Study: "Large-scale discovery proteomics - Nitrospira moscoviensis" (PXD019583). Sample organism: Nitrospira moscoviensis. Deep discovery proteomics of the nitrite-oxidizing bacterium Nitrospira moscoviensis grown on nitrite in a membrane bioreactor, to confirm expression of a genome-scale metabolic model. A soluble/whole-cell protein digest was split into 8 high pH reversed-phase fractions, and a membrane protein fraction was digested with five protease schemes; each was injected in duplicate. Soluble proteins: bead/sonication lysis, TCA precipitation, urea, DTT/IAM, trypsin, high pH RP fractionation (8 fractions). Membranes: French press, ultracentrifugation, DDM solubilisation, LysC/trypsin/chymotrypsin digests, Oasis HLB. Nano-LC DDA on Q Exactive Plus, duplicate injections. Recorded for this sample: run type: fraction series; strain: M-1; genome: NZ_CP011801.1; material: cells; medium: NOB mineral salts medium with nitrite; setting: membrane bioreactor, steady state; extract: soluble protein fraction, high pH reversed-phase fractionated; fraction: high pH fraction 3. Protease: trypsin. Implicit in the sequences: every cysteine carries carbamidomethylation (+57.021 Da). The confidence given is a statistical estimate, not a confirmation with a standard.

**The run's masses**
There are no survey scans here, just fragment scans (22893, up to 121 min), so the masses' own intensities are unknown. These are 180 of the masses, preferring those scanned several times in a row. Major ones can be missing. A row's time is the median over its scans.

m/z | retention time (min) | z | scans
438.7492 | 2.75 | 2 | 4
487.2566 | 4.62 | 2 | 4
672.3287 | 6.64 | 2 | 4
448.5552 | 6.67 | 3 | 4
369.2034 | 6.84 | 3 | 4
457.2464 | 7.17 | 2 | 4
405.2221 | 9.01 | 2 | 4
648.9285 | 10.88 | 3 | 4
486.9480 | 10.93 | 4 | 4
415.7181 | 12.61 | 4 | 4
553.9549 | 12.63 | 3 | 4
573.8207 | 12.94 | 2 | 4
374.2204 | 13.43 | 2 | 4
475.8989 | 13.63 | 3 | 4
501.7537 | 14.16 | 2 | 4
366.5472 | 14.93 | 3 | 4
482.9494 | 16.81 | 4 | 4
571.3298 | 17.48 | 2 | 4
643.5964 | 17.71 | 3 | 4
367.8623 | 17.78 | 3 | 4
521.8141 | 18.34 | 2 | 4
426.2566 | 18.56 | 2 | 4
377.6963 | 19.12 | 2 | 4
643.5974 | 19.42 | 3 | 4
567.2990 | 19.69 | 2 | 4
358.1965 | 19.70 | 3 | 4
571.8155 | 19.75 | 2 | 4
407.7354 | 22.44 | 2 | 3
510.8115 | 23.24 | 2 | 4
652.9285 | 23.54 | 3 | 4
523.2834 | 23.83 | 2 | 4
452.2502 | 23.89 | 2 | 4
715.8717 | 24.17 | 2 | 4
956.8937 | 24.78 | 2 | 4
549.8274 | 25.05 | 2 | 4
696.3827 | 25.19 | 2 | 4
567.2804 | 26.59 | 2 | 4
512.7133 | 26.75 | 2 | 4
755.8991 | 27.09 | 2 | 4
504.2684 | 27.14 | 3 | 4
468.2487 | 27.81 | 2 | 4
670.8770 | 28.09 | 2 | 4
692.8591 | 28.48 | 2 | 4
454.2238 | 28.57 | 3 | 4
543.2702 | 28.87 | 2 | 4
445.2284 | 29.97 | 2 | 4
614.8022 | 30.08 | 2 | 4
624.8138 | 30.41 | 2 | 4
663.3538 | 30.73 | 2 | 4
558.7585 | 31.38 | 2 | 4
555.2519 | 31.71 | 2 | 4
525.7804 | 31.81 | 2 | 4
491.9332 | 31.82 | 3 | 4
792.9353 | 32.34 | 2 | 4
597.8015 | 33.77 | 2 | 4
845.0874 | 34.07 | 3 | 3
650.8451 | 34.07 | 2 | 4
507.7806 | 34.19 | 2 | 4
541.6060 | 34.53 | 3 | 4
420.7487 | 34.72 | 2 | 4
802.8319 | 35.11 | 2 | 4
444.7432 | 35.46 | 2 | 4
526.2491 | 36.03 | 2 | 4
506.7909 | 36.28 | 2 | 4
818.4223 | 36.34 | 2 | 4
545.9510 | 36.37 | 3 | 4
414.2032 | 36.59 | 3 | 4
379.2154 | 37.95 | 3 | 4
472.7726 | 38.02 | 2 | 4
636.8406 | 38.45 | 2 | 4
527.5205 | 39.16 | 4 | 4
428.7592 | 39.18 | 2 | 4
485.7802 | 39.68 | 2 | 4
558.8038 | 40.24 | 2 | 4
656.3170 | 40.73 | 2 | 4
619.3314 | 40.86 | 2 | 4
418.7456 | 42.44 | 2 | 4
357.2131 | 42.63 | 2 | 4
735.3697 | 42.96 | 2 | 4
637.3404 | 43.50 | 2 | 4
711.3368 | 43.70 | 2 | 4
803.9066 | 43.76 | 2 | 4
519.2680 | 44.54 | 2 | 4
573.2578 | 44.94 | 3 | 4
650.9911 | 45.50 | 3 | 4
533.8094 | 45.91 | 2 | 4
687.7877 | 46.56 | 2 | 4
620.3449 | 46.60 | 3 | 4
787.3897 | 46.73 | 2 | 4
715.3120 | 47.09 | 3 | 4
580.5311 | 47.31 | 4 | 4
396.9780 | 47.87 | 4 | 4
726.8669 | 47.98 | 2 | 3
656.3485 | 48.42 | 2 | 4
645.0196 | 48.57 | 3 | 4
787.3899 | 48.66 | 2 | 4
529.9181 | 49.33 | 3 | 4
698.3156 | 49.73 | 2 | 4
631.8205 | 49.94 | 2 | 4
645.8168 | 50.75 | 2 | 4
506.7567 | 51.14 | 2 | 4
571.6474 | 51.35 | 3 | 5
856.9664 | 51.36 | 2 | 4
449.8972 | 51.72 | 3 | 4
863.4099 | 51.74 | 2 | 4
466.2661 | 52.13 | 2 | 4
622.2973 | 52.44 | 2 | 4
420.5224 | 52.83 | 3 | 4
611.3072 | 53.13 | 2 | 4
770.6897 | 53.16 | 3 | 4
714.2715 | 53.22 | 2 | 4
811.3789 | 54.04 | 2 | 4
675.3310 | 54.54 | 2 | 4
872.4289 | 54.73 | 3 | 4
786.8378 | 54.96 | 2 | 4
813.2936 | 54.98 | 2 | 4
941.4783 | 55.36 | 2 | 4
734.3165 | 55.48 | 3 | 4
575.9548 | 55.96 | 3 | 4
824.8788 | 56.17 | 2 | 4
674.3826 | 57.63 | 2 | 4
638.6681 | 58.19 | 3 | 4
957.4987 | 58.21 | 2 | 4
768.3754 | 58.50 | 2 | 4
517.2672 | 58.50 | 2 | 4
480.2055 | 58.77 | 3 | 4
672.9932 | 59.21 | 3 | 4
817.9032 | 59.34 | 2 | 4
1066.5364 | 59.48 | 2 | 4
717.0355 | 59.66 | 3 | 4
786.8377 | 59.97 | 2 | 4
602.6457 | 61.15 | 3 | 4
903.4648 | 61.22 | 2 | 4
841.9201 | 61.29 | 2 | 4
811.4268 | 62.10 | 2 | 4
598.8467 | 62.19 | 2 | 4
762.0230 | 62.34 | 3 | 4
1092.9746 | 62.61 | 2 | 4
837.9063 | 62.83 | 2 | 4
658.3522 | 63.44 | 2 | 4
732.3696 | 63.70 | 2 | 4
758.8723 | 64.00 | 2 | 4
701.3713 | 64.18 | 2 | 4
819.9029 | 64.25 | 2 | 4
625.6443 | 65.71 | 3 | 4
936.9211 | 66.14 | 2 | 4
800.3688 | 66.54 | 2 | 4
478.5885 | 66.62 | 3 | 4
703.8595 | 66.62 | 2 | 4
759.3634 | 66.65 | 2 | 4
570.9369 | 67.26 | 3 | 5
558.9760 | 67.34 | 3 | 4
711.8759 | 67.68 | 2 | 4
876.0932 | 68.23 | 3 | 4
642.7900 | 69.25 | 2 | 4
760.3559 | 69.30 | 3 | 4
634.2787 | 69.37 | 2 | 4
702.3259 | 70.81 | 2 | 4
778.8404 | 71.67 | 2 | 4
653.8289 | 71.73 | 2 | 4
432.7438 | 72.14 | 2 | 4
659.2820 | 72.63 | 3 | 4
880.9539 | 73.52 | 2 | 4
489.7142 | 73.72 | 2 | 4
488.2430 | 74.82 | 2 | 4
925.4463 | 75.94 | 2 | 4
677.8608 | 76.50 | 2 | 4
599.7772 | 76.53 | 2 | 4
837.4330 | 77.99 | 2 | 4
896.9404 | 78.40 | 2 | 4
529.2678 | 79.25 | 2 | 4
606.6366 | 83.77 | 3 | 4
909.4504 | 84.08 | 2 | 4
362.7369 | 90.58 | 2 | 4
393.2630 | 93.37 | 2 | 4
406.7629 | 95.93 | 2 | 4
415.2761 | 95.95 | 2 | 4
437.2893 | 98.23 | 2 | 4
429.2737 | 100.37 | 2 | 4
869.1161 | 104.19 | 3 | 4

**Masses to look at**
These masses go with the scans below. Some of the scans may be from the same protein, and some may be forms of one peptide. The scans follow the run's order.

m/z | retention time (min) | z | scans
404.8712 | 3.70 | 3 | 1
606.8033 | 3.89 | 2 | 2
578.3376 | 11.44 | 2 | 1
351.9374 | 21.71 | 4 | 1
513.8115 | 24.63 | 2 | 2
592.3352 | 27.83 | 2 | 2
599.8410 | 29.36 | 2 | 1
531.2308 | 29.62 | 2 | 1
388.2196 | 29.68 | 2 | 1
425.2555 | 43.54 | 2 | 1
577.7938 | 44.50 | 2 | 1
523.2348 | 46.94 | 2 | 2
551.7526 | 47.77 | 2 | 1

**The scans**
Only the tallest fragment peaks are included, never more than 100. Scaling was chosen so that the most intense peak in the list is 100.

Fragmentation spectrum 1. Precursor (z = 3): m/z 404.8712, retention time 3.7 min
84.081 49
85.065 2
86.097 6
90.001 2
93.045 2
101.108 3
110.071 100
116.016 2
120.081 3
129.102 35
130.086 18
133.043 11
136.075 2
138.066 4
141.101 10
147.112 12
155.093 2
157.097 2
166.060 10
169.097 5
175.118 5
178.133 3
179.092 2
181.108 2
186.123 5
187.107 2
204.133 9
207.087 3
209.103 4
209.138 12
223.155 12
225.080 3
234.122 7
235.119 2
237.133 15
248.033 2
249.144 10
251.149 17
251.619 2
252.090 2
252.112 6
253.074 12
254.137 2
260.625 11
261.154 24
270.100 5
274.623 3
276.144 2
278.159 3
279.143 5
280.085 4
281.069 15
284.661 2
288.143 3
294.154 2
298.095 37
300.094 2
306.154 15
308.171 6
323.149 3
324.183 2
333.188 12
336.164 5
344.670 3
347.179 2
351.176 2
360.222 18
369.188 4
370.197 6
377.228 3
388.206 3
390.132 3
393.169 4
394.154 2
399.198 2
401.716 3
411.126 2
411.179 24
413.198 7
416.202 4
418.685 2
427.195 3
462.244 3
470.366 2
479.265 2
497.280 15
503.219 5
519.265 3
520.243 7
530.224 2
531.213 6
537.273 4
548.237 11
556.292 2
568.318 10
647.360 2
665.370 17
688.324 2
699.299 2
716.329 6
Putative peptide: CHLHPAHVGGK
Reliability: 99%
Source protein: EfeO-type cupredoxin-like domain-containing protein (NITMOv2_4492, A0A0K2GIV1)
Peak assignments: [(84.08, "immonium K-NH3"), (86.10, "immonium L/I"), (101.11, "immonium K"), (110.07, "immonium H"), (129.10, "y1-H2O"), (130.09, "y1-NH3"), (133.04, "a1"), (141.10, "internal PA-CO"), (147.11, "y1"), (157.10, "internal VG"), (169.10, "internal PA"), (181.11, "internal AH-CO"), (186.12, "y2-H2O"), (187.11, "y2-NH3"), (204.13, "y2"), (209.10, "internal AH"), (209.14, "internal HV-CO"), (223.16, "internal HL-CO"), (235.12, "internal HP"), (237.13, "internal HV"), (249.14, "y5++"), (251.15, "internal HL"), (261.15, "y3"), (270.10, "a2"), (274.62, "b4++"), (280.09, "b2-H2O"), (284.66, "y6++"), (294.15, "internal HVG"), (298.10, "b2"), (306.15, "internal HPA"), (308.17, "internal AHV"), (323.15, "b5++"), (333.19, "y7++"), (351.18, "internal HVGG"), (360.22, "y4"), (388.21, "internal HLH"), (393.17, "b3-H2O"), (399.20, "precursor-NH3+++"), (401.72, "y8++"), (411.18, "b3"), (427.20, "b7++"), (462.24, "internal PAHVG"), (497.28, "y5"), (519.27, "internal PAHVGG"), (520.24, "a4"), (530.22, "b4-H2O"), (548.24, "b4"), (568.32, "y6"), (665.37, "y7"), (716.33, "b6")]

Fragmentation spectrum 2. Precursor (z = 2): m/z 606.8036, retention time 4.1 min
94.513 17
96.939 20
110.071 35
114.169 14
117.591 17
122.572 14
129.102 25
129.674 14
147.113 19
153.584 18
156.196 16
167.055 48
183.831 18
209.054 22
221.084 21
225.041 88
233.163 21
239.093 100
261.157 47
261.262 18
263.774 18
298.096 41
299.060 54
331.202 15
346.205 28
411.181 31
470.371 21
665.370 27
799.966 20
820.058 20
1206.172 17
The same neutral mass as scan 1, at another charge and at about the same time. The peaks in common include that scan's b2, b3, y1, y3 and y7.
Putative peptide: CHLHPAHVGGK
Reliability: 99%
Source protein: EfeO-type cupredoxin-like domain-containing protein (NITMOv2_4492, A0A0K2GIV1)
Peak assignments: [(110.07, "immonium H"), (129.10, "y1-H2O"), (147.11, "y1"), (261.16, "y3"), (298.10, "b2"), (411.18, "b3"), (665.37, "y7")]

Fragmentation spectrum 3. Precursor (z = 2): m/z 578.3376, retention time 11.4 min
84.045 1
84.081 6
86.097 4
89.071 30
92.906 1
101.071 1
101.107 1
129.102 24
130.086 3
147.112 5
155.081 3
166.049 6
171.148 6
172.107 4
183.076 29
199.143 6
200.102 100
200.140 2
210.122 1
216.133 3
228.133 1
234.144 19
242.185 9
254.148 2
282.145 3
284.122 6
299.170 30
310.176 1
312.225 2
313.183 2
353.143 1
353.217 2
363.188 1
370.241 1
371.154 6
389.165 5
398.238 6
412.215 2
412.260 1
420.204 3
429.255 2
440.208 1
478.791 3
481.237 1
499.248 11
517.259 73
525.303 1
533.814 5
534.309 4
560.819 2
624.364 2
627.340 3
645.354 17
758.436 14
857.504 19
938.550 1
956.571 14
Putative peptide: AQVVLKPGESK
Reliability: 99%
Source protein: EfeO-type cupredoxin-like domain-containing protein (NITMOv2_4492, A0A0K2GIV1)
Peak assignments: [(84.05, "immonium E-H2O"), (84.08, "immonium K-NH3"), (86.10, "immonium L/I"), (101.07, "immonium Q"), (101.11, "immonium K"), (129.10, "y1-H2O"), (130.09, "y1-NH3"), (147.11, "y1"), (155.08, "internal PG"), (171.15, "internal VV-CO"), (172.11, "a2"), (183.08, "b2-NH3"), (199.14, "internal VV"), (200.10, "b2"), (200.14, "internal QV-CO"), (216.13, "y2-H2O"), (228.13, "internal QV"), (234.14, "y2"), (242.19, "internal LK"), (282.15, "b3-NH3"), (284.12, "internal PGE"), (299.17, "b3"), (312.23, "internal VVL"), (363.19, "y3"), (370.24, "a4"), (371.15, "internal PGES"), (398.24, "b4"), (412.22, "internal KPGE"), (420.20, "y4"), (429.26, "y8++"), (478.79, "y9++"), (499.25, "y5-H2O"), (517.26, "y5"), (533.81, "y10-H2O++"), (534.31, "y10-NH3++"), (627.34, "y6-H2O"), (645.35, "y6"), (758.44, "y7"), (857.50, "y8"), (956.57, "y9")]

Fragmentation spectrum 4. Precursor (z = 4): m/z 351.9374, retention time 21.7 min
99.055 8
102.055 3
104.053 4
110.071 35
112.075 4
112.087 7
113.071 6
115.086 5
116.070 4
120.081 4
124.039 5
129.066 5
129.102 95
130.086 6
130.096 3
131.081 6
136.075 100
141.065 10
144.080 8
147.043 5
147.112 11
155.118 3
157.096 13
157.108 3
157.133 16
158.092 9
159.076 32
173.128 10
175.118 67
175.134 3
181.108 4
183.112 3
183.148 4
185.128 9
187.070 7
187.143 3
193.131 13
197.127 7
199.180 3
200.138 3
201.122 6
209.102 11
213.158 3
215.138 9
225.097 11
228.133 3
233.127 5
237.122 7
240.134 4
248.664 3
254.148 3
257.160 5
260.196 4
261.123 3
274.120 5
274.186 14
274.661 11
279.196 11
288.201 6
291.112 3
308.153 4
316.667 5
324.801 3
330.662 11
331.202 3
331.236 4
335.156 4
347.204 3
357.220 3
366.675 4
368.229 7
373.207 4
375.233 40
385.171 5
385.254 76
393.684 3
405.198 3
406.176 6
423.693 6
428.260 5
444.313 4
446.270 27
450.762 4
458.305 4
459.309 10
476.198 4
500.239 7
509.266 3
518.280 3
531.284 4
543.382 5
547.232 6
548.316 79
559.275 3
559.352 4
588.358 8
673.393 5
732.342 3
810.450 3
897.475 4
Putative peptide: DALAHSHNLATVR
Reliability: 99%
Source protein: Penicillin-binding protein 1A (mrcA, A0A0K2GID9)
Peak assignments: [(110.07, "immonium H"), (112.09, "immonium R-NH3"), (157.11, "y1-H2O"), (158.09, "y1-NH3"), (159.08, "a2"), (175.12, "y1"), (187.07, "b2"), (257.16, "y2-NH3"), (274.19, "y2"), (357.22, "y3-H2O"), (366.68, "b7++"), (375.23, "y3"), (423.69, "b8++"), (428.26, "y4-H2O"), (446.27, "y4"), (476.20, "internal HSHN"), (509.27, "y9-NH3++"), (559.35, "y5"), (673.39, "y6"), (732.34, "b7"), (810.45, "y7"), (897.48, "y8")]

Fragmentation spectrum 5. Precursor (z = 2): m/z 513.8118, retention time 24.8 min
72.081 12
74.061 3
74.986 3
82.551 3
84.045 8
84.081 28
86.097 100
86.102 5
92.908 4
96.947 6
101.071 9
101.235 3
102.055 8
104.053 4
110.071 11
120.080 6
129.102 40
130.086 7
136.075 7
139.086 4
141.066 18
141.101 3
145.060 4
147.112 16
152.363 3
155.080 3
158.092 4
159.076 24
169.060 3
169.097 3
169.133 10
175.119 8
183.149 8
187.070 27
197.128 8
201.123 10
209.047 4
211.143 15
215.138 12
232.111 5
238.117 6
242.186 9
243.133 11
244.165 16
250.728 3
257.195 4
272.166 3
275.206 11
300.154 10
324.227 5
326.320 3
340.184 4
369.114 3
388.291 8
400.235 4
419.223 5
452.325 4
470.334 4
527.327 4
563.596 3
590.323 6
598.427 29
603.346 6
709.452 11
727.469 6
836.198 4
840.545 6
Putative peptide: GEIEPLLKK
Reliability: 99%
Source protein: Glutaredoxin (grxD, A0A0K2GHQ0)
Peak assignments: [(84.05, "immonium E-H2O"), (84.08, "immonium K-NH3"), (86.10, "immonium L/I"), (102.06, "immonium E"), (129.10, "y1-H2O"), (130.09, "y1-NH3"), (147.11, "y1"), (159.08, "a2"), (169.06, "b2-H2O"), (187.07, "b2"), (257.20, "y2-H2O"), (275.21, "y2"), (300.15, "b3"), (324.23, "internal PLL"), (340.18, "internal IEP"), (388.29, "y3"), (452.33, "internal PLLK"), (598.43, "y5"), (709.45, "y6-H2O"), (727.47, "y6"), (840.55, "y7")]

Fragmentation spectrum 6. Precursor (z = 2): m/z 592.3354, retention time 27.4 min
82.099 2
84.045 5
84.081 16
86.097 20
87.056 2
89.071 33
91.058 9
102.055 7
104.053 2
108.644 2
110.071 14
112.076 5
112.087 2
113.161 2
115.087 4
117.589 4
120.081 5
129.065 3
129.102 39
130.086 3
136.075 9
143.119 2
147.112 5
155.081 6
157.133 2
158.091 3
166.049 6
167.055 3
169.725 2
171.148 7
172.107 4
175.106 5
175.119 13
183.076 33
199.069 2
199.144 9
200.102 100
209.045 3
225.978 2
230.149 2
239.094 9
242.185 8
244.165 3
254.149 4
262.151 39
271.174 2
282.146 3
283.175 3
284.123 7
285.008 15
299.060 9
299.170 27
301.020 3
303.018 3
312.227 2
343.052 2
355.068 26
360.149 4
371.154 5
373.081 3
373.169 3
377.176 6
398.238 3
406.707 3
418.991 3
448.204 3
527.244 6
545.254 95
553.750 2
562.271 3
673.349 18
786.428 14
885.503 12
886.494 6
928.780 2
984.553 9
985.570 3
Against scan 3, the neutral mass is about 28.00 Da heavier. The peaks in common include scan 3's b2, b3, b4 and y1. Shifted by that mass: scan 3's y4 to 448.20, y5 to 545.25, y6 to 673.35, y7 to 786.43, y8 to 885.50.
Putative peptide: AQVVLKPGES[Formyl]K
Reliability: 85%
Other candidates: anything else (prob. 15%)
Source protein: EfeO-type cupredoxin-like domain-containing protein (NITMOv2_4492, A0A0K2GIV1)
Peak assignments: [(84.05, "immonium E-H2O"), (84.08, "immonium K-NH3"), (86.10, "immonium L/I"), (102.06, "immonium E"), (129.10, "y1-H2O"), (130.09, "y1-NH3"), (147.11, "y1"), (155.08, "internal PG"), (171.15, "internal VV-CO"), (172.11, "a2"), (183.08, "b2-NH3"), (199.14, "internal VV"), (200.10, "b2"), (242.19, "internal LK"), (271.17, "a3"), (282.15, "b3-NH3"), (283.18, "internal KPG"), (284.12, "internal PGE"), (299.17, "b3"), (312.23, "internal VVL"), (373.17, "y3-H2O"), (398.24, "b4"), (448.20, "y4"), (527.24, "y5-H2O"), (545.25, "y5"), (673.35, "y6"), (786.43, "y7"), (885.50, "y8")]

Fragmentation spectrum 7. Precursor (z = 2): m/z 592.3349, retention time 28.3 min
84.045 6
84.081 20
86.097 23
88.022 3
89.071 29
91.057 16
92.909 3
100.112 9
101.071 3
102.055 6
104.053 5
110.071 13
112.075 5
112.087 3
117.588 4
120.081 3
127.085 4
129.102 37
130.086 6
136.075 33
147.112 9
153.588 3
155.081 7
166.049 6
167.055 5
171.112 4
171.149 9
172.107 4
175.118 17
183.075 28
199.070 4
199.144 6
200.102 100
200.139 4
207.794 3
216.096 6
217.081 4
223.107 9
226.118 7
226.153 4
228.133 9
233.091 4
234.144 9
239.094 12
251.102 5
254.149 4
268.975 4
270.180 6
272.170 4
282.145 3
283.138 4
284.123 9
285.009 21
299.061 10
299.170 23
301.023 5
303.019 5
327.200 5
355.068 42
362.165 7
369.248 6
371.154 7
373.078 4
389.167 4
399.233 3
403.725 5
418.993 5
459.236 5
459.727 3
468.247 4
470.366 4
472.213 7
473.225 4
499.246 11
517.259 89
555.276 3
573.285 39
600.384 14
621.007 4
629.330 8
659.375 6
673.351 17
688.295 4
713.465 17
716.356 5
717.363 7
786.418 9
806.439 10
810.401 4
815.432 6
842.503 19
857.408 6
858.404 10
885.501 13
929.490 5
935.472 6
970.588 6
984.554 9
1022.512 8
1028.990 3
Same precursor as scan 6. A modification may sit on another residue here, which would move the fragments between the two sites. Recurring here: scan 6's b2, b3, y1, y6 and y8.
Putative peptide: AQVVLK[Formyl]PGESK
Reliability: 90%
Source protein: EfeO-type cupredoxin-like domain-containing protein (NITMOv2_4492, A0A0K2GIV1)
Peak assignments: [(84.05, "immonium E-H2O"), (84.08, "immonium K-NH3"), (86.10, "immonium L/I"), (101.07, "immonium Q"), (102.06, "immonium E"), (129.10, "y1-H2O"), (130.09, "y1-NH3"), (147.11, "y1"), (172.11, "a2"), (183.08, "b2-NH3"), (200.10, "b2"), (234.14, "y2"), (282.15, "b3-NH3"), (284.12, "internal PGE"), (299.17, "b3"), (327.20, "internal QVV"), (369.25, "internal VLK[Formyl]"), (371.15, "internal PGES"), (499.25, "y5-H2O"), (517.26, "y5"), (673.35, "y6"), (885.50, "y8")]

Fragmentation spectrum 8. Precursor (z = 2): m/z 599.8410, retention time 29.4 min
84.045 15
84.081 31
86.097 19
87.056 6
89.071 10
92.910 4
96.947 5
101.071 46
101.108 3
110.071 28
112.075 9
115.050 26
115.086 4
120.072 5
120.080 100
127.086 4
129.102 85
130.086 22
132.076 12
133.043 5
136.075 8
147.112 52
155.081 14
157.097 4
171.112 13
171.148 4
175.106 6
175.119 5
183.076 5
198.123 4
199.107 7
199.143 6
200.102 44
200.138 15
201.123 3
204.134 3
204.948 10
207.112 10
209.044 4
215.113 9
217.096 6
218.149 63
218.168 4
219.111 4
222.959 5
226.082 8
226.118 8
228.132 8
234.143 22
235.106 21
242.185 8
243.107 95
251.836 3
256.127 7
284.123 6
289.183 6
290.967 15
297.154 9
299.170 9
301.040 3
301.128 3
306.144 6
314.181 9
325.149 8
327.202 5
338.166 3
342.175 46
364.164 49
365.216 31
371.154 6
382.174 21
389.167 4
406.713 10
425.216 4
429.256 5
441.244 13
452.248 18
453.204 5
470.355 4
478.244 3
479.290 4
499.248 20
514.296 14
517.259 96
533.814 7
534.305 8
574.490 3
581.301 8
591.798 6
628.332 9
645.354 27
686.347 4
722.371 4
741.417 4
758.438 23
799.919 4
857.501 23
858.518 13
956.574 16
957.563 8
Compared with scan 3, this peptide measures about 43.01 Da heavier. The peaks in common include scan 3's y1, y2, y5, y6, y7, y8, y8++ and y9. Moved by the same mass: that scan's b2 to 243.11, b3 to 342.18, b4 to 441.24.
Putative peptide: [Carbamyl]-AQVVLKPGESK
Reliability: 85%
Other candidates: anything else (prob. 15%)
Source protein: EfeO-type cupredoxin-like domain-containing protein (NITMOv2_4492, A0A0K2GIV1)
Peak assignments: [(84.05, "immonium E-H2O"), (84.08, "immonium K-NH3"), (86.10, "immonium L/I"), (87.06, "a1"), (101.07, "immonium Q"), (101.11, "immonium K"), (115.05, "b1"), (129.10, "y1-H2O"), (130.09, "y1-NH3"), (147.11, "y1"), (215.11, "a2"), (226.08, "b2-NH3"), (234.14, "y2"), (243.11, "b2"), (284.12, "internal PGE"), (314.18, "a3"), (325.15, "b3-NH3"), (327.20, "internal QVV"), (342.18, "b3"), (371.15, "internal PGES"), (429.26, "y8++"), (441.24, "b4"), (499.25, "y5-H2O"), (517.26, "y5"), (533.81, "y10-H2O++"), (534.31, "y10-NH3++"), (628.33, "y6-NH3"), (645.35, "y6"), (741.42, "y7-NH3"), (758.44, "y7"), (857.50, "y8"), (956.57, "y9")]

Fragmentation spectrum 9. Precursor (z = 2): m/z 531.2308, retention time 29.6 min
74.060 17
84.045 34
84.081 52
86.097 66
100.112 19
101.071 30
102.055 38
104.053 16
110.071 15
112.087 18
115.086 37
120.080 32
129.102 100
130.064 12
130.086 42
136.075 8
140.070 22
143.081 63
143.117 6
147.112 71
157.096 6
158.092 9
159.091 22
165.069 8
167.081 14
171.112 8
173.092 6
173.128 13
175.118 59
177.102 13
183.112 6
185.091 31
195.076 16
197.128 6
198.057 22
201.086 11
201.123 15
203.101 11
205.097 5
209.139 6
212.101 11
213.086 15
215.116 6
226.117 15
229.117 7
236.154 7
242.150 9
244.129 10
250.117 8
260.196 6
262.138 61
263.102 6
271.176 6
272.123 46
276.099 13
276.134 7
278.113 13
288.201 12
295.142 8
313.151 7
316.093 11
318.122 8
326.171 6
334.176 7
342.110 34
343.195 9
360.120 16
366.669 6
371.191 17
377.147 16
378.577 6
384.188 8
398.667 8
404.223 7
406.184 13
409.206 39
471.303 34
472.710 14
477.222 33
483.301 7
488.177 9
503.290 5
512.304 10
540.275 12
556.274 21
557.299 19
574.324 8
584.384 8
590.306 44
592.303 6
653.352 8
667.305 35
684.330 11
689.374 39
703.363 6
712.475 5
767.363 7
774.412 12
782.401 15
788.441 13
Putative peptide: ETM[Oxidation]QFFDK
Reliability: 99%
Source protein: Glutaredoxin (grxD, A0A0K2GHQ0)
Peak assignments: [(74.06, "immonium T"), (84.05, "immonium E-H2O"), (84.08, "immonium K-NH3"), (101.07, "immonium Q"), (102.06, "a1"), (104.05, "immonium M"), (120.08, "immonium F"), (129.10, "y1-H2O"), (130.09, "y1-NH3"), (147.11, "y1"), (203.10, "a2"), (213.09, "b2-H2O"), (244.13, "y2-H2O"), (262.14, "y2"), (360.12, "b3-H2O"), (377.15, "internal TM[Oxidation]Q"), (409.21, "y3"), (488.18, "b4-H2O"), (556.27, "y4"), (667.31, "y5-NH3"), (684.33, "y5"), (767.36, "y6-CH4SO")]
Probable co-eluting peptide: AAEVVLAACR [z=2] - b2 143.08, y1 175.12, b3 272.12, b4 371.19, y3 406.18, y4 477.22, y5 590.31, y6 689.37, y7 788.44

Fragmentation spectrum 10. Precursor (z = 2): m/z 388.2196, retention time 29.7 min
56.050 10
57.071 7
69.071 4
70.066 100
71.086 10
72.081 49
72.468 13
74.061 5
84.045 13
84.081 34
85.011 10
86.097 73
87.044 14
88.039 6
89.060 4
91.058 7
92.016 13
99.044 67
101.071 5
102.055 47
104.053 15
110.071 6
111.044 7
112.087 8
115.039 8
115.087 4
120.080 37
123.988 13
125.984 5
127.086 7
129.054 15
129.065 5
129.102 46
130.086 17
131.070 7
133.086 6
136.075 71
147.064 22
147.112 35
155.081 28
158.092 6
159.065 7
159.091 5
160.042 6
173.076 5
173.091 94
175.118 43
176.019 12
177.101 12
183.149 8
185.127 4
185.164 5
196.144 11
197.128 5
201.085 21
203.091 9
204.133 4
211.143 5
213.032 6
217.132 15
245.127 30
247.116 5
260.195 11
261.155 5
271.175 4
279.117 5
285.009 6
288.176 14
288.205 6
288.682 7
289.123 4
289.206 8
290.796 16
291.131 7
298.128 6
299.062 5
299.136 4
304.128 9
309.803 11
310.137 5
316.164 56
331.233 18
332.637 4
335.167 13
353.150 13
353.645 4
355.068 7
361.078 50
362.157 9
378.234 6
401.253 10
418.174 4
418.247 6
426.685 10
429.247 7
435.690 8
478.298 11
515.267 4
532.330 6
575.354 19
Putative peptide: AEPFAIK
Reliability: 95%
Source protein: Penicillin-binding protein 1A (mrcA, A0A0K2GID9)
Peak assignments: [(70.07, "immonium P"), (84.05, "immonium E-H2O"), (84.08, "immonium K-NH3"), (86.10, "immonium L/I"), (102.06, "immonium E"), (120.08, "immonium F"), (129.10, "y1-H2O"), (130.09, "y1-NH3"), (147.11, "y1"), (173.09, "a2"), (201.09, "b2"), (260.20, "y2"), (288.18, "y5++"), (316.16, "internal PFA"), (331.23, "y3"), (429.25, "internal PFAI"), (478.30, "y4"), (575.35, "y5")]

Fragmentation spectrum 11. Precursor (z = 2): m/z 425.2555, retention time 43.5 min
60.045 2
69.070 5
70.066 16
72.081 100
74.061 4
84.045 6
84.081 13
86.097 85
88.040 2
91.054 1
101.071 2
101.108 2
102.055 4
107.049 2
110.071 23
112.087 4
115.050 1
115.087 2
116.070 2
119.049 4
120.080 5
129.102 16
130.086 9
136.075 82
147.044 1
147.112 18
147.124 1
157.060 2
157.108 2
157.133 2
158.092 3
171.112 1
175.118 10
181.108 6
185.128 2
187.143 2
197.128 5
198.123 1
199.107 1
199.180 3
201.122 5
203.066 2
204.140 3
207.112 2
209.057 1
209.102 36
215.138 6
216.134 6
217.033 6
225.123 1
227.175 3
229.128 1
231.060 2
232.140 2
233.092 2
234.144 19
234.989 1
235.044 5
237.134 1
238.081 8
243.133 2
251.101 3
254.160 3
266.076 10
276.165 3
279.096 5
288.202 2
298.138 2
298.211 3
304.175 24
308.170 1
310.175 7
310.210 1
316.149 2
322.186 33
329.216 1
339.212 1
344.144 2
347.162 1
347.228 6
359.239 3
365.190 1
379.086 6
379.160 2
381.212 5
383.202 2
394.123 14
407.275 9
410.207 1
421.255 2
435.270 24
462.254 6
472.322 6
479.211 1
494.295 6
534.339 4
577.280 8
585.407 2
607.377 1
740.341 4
Putative peptide: ELILAYK
Reliability: 98%
Source protein: Penicillin-binding protein 1A (mrcA, A0A0K2GID9)
Peak assignments: [(84.05, "immonium E-H2O"), (84.08, "immonium K-NH3"), (86.10, "immonium L/I"), (101.11, "immonium K"), (102.06, "a1"), (129.10, "y1-H2O"), (130.09, "y1-NH3"), (136.08, "immonium Y"), (147.11, "y1"), (215.14, "a2"), (225.12, "b2-H2O"), (243.13, "b2"), (298.21, "internal ILA"), (310.18, "y2"), (381.21, "y3"), (494.30, "y4"), (607.38, "y5")]
Probable co-eluting peptide: HALIVYDDLSK [z=3] - b2 209.10, y2 234.14, b3 322.19, y3 347.23, b4 435.27, y4 462.25, b5 534.34, y5 577.28, y6 740.34

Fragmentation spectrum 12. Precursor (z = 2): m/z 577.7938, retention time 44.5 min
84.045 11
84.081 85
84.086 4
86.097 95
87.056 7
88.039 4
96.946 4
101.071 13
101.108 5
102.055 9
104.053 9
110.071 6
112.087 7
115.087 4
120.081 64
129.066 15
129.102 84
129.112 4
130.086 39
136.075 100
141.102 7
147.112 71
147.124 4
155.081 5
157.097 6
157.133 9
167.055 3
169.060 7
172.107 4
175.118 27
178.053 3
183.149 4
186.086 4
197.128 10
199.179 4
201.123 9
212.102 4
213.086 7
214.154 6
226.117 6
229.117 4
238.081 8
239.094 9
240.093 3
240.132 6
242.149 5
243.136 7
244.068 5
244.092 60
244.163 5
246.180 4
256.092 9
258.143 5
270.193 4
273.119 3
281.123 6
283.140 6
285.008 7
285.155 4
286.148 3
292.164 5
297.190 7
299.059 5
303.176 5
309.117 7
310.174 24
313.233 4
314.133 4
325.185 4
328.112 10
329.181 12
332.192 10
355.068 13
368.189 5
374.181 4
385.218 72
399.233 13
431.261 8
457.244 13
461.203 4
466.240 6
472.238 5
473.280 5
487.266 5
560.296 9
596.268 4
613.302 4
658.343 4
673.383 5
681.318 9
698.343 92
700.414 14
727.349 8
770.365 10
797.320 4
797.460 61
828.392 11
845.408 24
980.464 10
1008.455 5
Putative peptide: RLDPTDFYK
Reliability: 99%
Source protein: Penicillin-binding protein 1A (mrcA, A0A0K2GID9)
Peak assignments: [(84.08, "immonium K-NH3"), (86.10, "immonium L/I"), (88.04, "immonium D"), (101.11, "immonium K"), (112.09, "immonium R-NH3"), (120.08, "immonium F"), (129.10, "y1-H2O"), (129.11, "a1"), (130.09, "y1-NH3"), (136.08, "immonium Y"), (147.11, "y1"), (201.12, "internal LD-CO"), (213.09, "internal DP"), (229.12, "internal LD"), (270.19, "b2"), (292.16, "b5++"), (310.17, "y2"), (314.13, "internal DPT"), (368.19, "b3-NH3"), (385.22, "b3"), (457.24, "y3"), (461.20, "internal PTDF"), (681.32, "b6-NH3"), (698.34, "b6"), (770.37, "y6"), (828.39, "b7-NH3"), (845.41, "b7"), (980.46, "y8-H2O")]

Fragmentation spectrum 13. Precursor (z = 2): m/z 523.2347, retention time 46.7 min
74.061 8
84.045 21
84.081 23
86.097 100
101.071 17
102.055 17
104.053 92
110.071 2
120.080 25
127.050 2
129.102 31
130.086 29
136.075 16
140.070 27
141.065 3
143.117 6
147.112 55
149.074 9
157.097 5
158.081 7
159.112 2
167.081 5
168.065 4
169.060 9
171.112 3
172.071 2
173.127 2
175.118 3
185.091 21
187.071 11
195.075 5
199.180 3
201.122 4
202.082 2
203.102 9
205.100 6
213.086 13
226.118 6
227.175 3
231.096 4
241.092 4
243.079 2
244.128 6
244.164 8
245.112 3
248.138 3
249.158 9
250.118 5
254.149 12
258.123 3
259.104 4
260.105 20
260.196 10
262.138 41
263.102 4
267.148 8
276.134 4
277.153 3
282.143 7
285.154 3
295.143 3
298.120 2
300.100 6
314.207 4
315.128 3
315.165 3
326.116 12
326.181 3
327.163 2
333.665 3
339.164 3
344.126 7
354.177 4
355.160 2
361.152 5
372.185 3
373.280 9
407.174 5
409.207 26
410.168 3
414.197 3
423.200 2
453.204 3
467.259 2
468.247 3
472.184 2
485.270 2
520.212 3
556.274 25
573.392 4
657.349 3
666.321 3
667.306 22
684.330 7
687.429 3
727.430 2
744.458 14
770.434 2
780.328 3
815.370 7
Relative to scan 9, the neutral mass is about 15.99 Da lighter. Recurring here: scan 9's y1, y2, y3, y4 and y5.
Putative peptide: ETMQFFDK
Reliability: 99%
Source protein: Glutaredoxin (grxD, A0A0K2GHQ0)
Peak assignments: [(74.06, "immonium T"), (84.05, "immonium E-H2O"), (84.08, "immonium K-NH3"), (101.07, "immonium Q"), (102.06, "a1"), (104.05, "immonium M"), (120.08, "immonium F"), (129.10, "y1-H2O"), (130.09, "y1-NH3"), (147.11, "y1"), (203.10, "a2"), (213.09, "b2-H2O"), (231.10, "b2"), (244.13, "y2-H2O"), (245.11, "y2-NH3"), (262.14, "y2"), (333.67, "y5-H2O++"), (344.13, "b3-H2O"), (361.15, "internal TMQ"), (407.17, "internal MQF"), (409.21, "y3"), (410.17, "internal FFD"), (423.20, "internal QFF"), (472.18, "b4-H2O"), (556.27, "y4"), (666.32, "y5-H2O"), (667.31, "y5-NH3"), (684.33, "y5"), (815.37, "y6")]

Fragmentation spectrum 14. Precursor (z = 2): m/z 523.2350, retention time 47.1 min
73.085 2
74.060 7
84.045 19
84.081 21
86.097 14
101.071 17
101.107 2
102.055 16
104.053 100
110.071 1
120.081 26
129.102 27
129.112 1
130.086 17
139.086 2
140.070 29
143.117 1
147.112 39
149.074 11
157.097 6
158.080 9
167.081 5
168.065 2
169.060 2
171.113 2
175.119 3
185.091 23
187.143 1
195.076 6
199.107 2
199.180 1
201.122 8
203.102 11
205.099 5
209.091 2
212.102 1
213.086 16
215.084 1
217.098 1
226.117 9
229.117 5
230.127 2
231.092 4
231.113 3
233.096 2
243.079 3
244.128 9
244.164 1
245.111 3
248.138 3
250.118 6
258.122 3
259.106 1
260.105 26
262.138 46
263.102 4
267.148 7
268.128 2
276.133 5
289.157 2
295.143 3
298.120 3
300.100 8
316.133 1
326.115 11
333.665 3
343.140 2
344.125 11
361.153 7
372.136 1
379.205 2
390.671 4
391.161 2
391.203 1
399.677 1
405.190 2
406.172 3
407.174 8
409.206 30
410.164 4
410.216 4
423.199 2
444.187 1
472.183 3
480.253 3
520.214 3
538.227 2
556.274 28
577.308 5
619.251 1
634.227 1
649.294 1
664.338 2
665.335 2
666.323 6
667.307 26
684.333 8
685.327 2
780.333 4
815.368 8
Same precursor as scan 13 and at about the same time. The peaks in common include scan 13's y1, y2, y3, y4, y5 and y6.
Putative peptide: ETMQFFDK
Reliability: 99%
Source protein: Glutaredoxin (grxD, A0A0K2GHQ0)
Peak assignments: [(74.06, "immonium T"), (84.05, "immonium E-H2O"), (84.08, "immonium K-NH3"), (101.07, "immonium Q"), (101.11, "immonium K"), (102.06, "a1"), (104.05, "immonium M"), (120.08, "immonium F"), (129.10, "y1-H2O"), (130.09, "y1-NH3"), (147.11, "y1"), (203.10, "a2"), (205.10, "internal TM-CO"), (213.09, "b2-H2O"), (215.08, "internal TM-H2O"), (233.10, "internal TM"), (244.13, "y2-H2O"), (245.11, "y2-NH3"), (248.14, "internal QF-CO"), (260.11, "internal MQ"), (262.14, "y2"), (263.10, "internal FD"), (267.15, "internal FF-CO"), (276.13, "internal QF"), (295.14, "internal FF"), (333.67, "y5-H2O++"), (343.14, "internal TMQ-H2O"), (344.13, "b3-H2O"), (361.15, "internal TMQ"), (399.68, "y6-NH3++"), (407.17, "internal MQF"), (409.21, "y3"), (423.20, "internal QFF"), (472.18, "b4-H2O"), (538.23, "internal QFFD"), (556.27, "y4"), (619.25, "b5-H2O"), (666.32, "y5-H2O"), (667.31, "y5-NH3"), (684.33, "y5"), (815.37, "y6")]
Probable co-eluting peptide: VEVDKDTLSPTFGR [z=3] - y1 175.12, b2 229.12, y3 379.21, y4 480.25, y5 577.31, y6 664.34

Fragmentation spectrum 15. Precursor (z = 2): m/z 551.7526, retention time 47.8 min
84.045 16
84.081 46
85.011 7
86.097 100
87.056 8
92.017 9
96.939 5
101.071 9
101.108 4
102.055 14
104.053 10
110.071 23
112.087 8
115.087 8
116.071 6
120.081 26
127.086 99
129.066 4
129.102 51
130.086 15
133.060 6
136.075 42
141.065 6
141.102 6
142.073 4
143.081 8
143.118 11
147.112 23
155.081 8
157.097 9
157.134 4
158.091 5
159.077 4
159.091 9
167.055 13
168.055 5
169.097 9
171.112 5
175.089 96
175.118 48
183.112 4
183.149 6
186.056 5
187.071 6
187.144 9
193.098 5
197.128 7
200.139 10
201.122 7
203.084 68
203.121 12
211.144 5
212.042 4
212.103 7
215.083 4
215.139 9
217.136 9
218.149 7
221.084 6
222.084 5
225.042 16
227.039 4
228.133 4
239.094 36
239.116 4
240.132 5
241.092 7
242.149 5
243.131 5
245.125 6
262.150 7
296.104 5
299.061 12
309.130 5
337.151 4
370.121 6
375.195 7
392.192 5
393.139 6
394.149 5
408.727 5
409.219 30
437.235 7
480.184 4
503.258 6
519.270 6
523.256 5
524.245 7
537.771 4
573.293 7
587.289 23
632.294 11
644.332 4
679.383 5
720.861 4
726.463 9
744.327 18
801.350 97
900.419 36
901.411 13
Putative peptide: AMVGGYDFSR
Reliability: 99%
Source protein: Penicillin-binding protein 1A (mrcA, A0A0K2GID9)
Peak assignments: [(104.05, "immonium M"), (112.09, "immonium R-NH3"), (120.08, "immonium F"), (136.08, "immonium Y"), (158.09, "y1-NH3"), (175.09, "a2"), (175.12, "y1"), (203.08, "b2"), (245.13, "y2-NH3"), (262.15, "y2"), (392.19, "y3-NH3"), (393.14, "internal GGYD"), (409.22, "y3"), (524.25, "y4"), (744.33, "y6"), (801.35, "y7"), (900.42, "y8")]

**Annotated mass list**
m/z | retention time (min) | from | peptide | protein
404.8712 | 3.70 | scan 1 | CHLHPAHVGGK | EfeO-type cupredoxin-like domain-containing protein (A0A0K2GIV1)
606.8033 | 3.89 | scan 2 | CHLHPAHVGGK | EfeO-type cupredoxin-like domain-containing protein (A0A0K2GIV1)
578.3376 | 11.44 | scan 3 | AQVVLKPGESK | EfeO-type cupredoxin-like domain-containing protein (A0A0K2GIV1)
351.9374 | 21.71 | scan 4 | DALAHSHNLATVR | mrcA
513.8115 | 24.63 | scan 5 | GEIEPLLKK | grxD
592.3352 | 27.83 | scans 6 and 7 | AQVVLK[Formyl]PGESK | EfeO-type cupredoxin-like domain-containing protein (A0A0K2GIV1)
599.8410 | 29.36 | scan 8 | [Carbamyl]-AQVVLKPGESK | EfeO-type cupredoxin-like domain-containing protein (A0A0K2GIV1)
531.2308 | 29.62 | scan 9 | ETM[Oxidation]QFFDK | grxD
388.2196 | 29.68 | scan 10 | AEPFAIK | mrcA
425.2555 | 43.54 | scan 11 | ELILAYK | mrcA
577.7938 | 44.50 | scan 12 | RLDPTDFYK | mrcA
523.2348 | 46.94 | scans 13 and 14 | ETMQFFDK | grxD
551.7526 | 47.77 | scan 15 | AMVGGYDFSR | mrcA

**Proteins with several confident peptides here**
- Scans 1, 2, 3, 6, 7 and 8: 2 peptides of EfeO-type cupredoxin-like domain-containing protein (NITMOv2_4492, A0A0K2GIV1). These scans cover residues 112-122 and 144-154 of its 159 residues.
- Scans 4, 10, 11, 12 and 15: 5 peptides of Penicillin-binding protein 1A (mrcA, A0A0K2GID9). These scans cover residues 161-167, 461-470, 539-551, 606-612 and 777-785 of its 800 residues.
- Scans 5, 9, 13 and 14: 2 peptides of Glutaredoxin (grxD, A0A0K2GHQ0). These scans cover residues 36-43 and 95-103 of its 107 residues.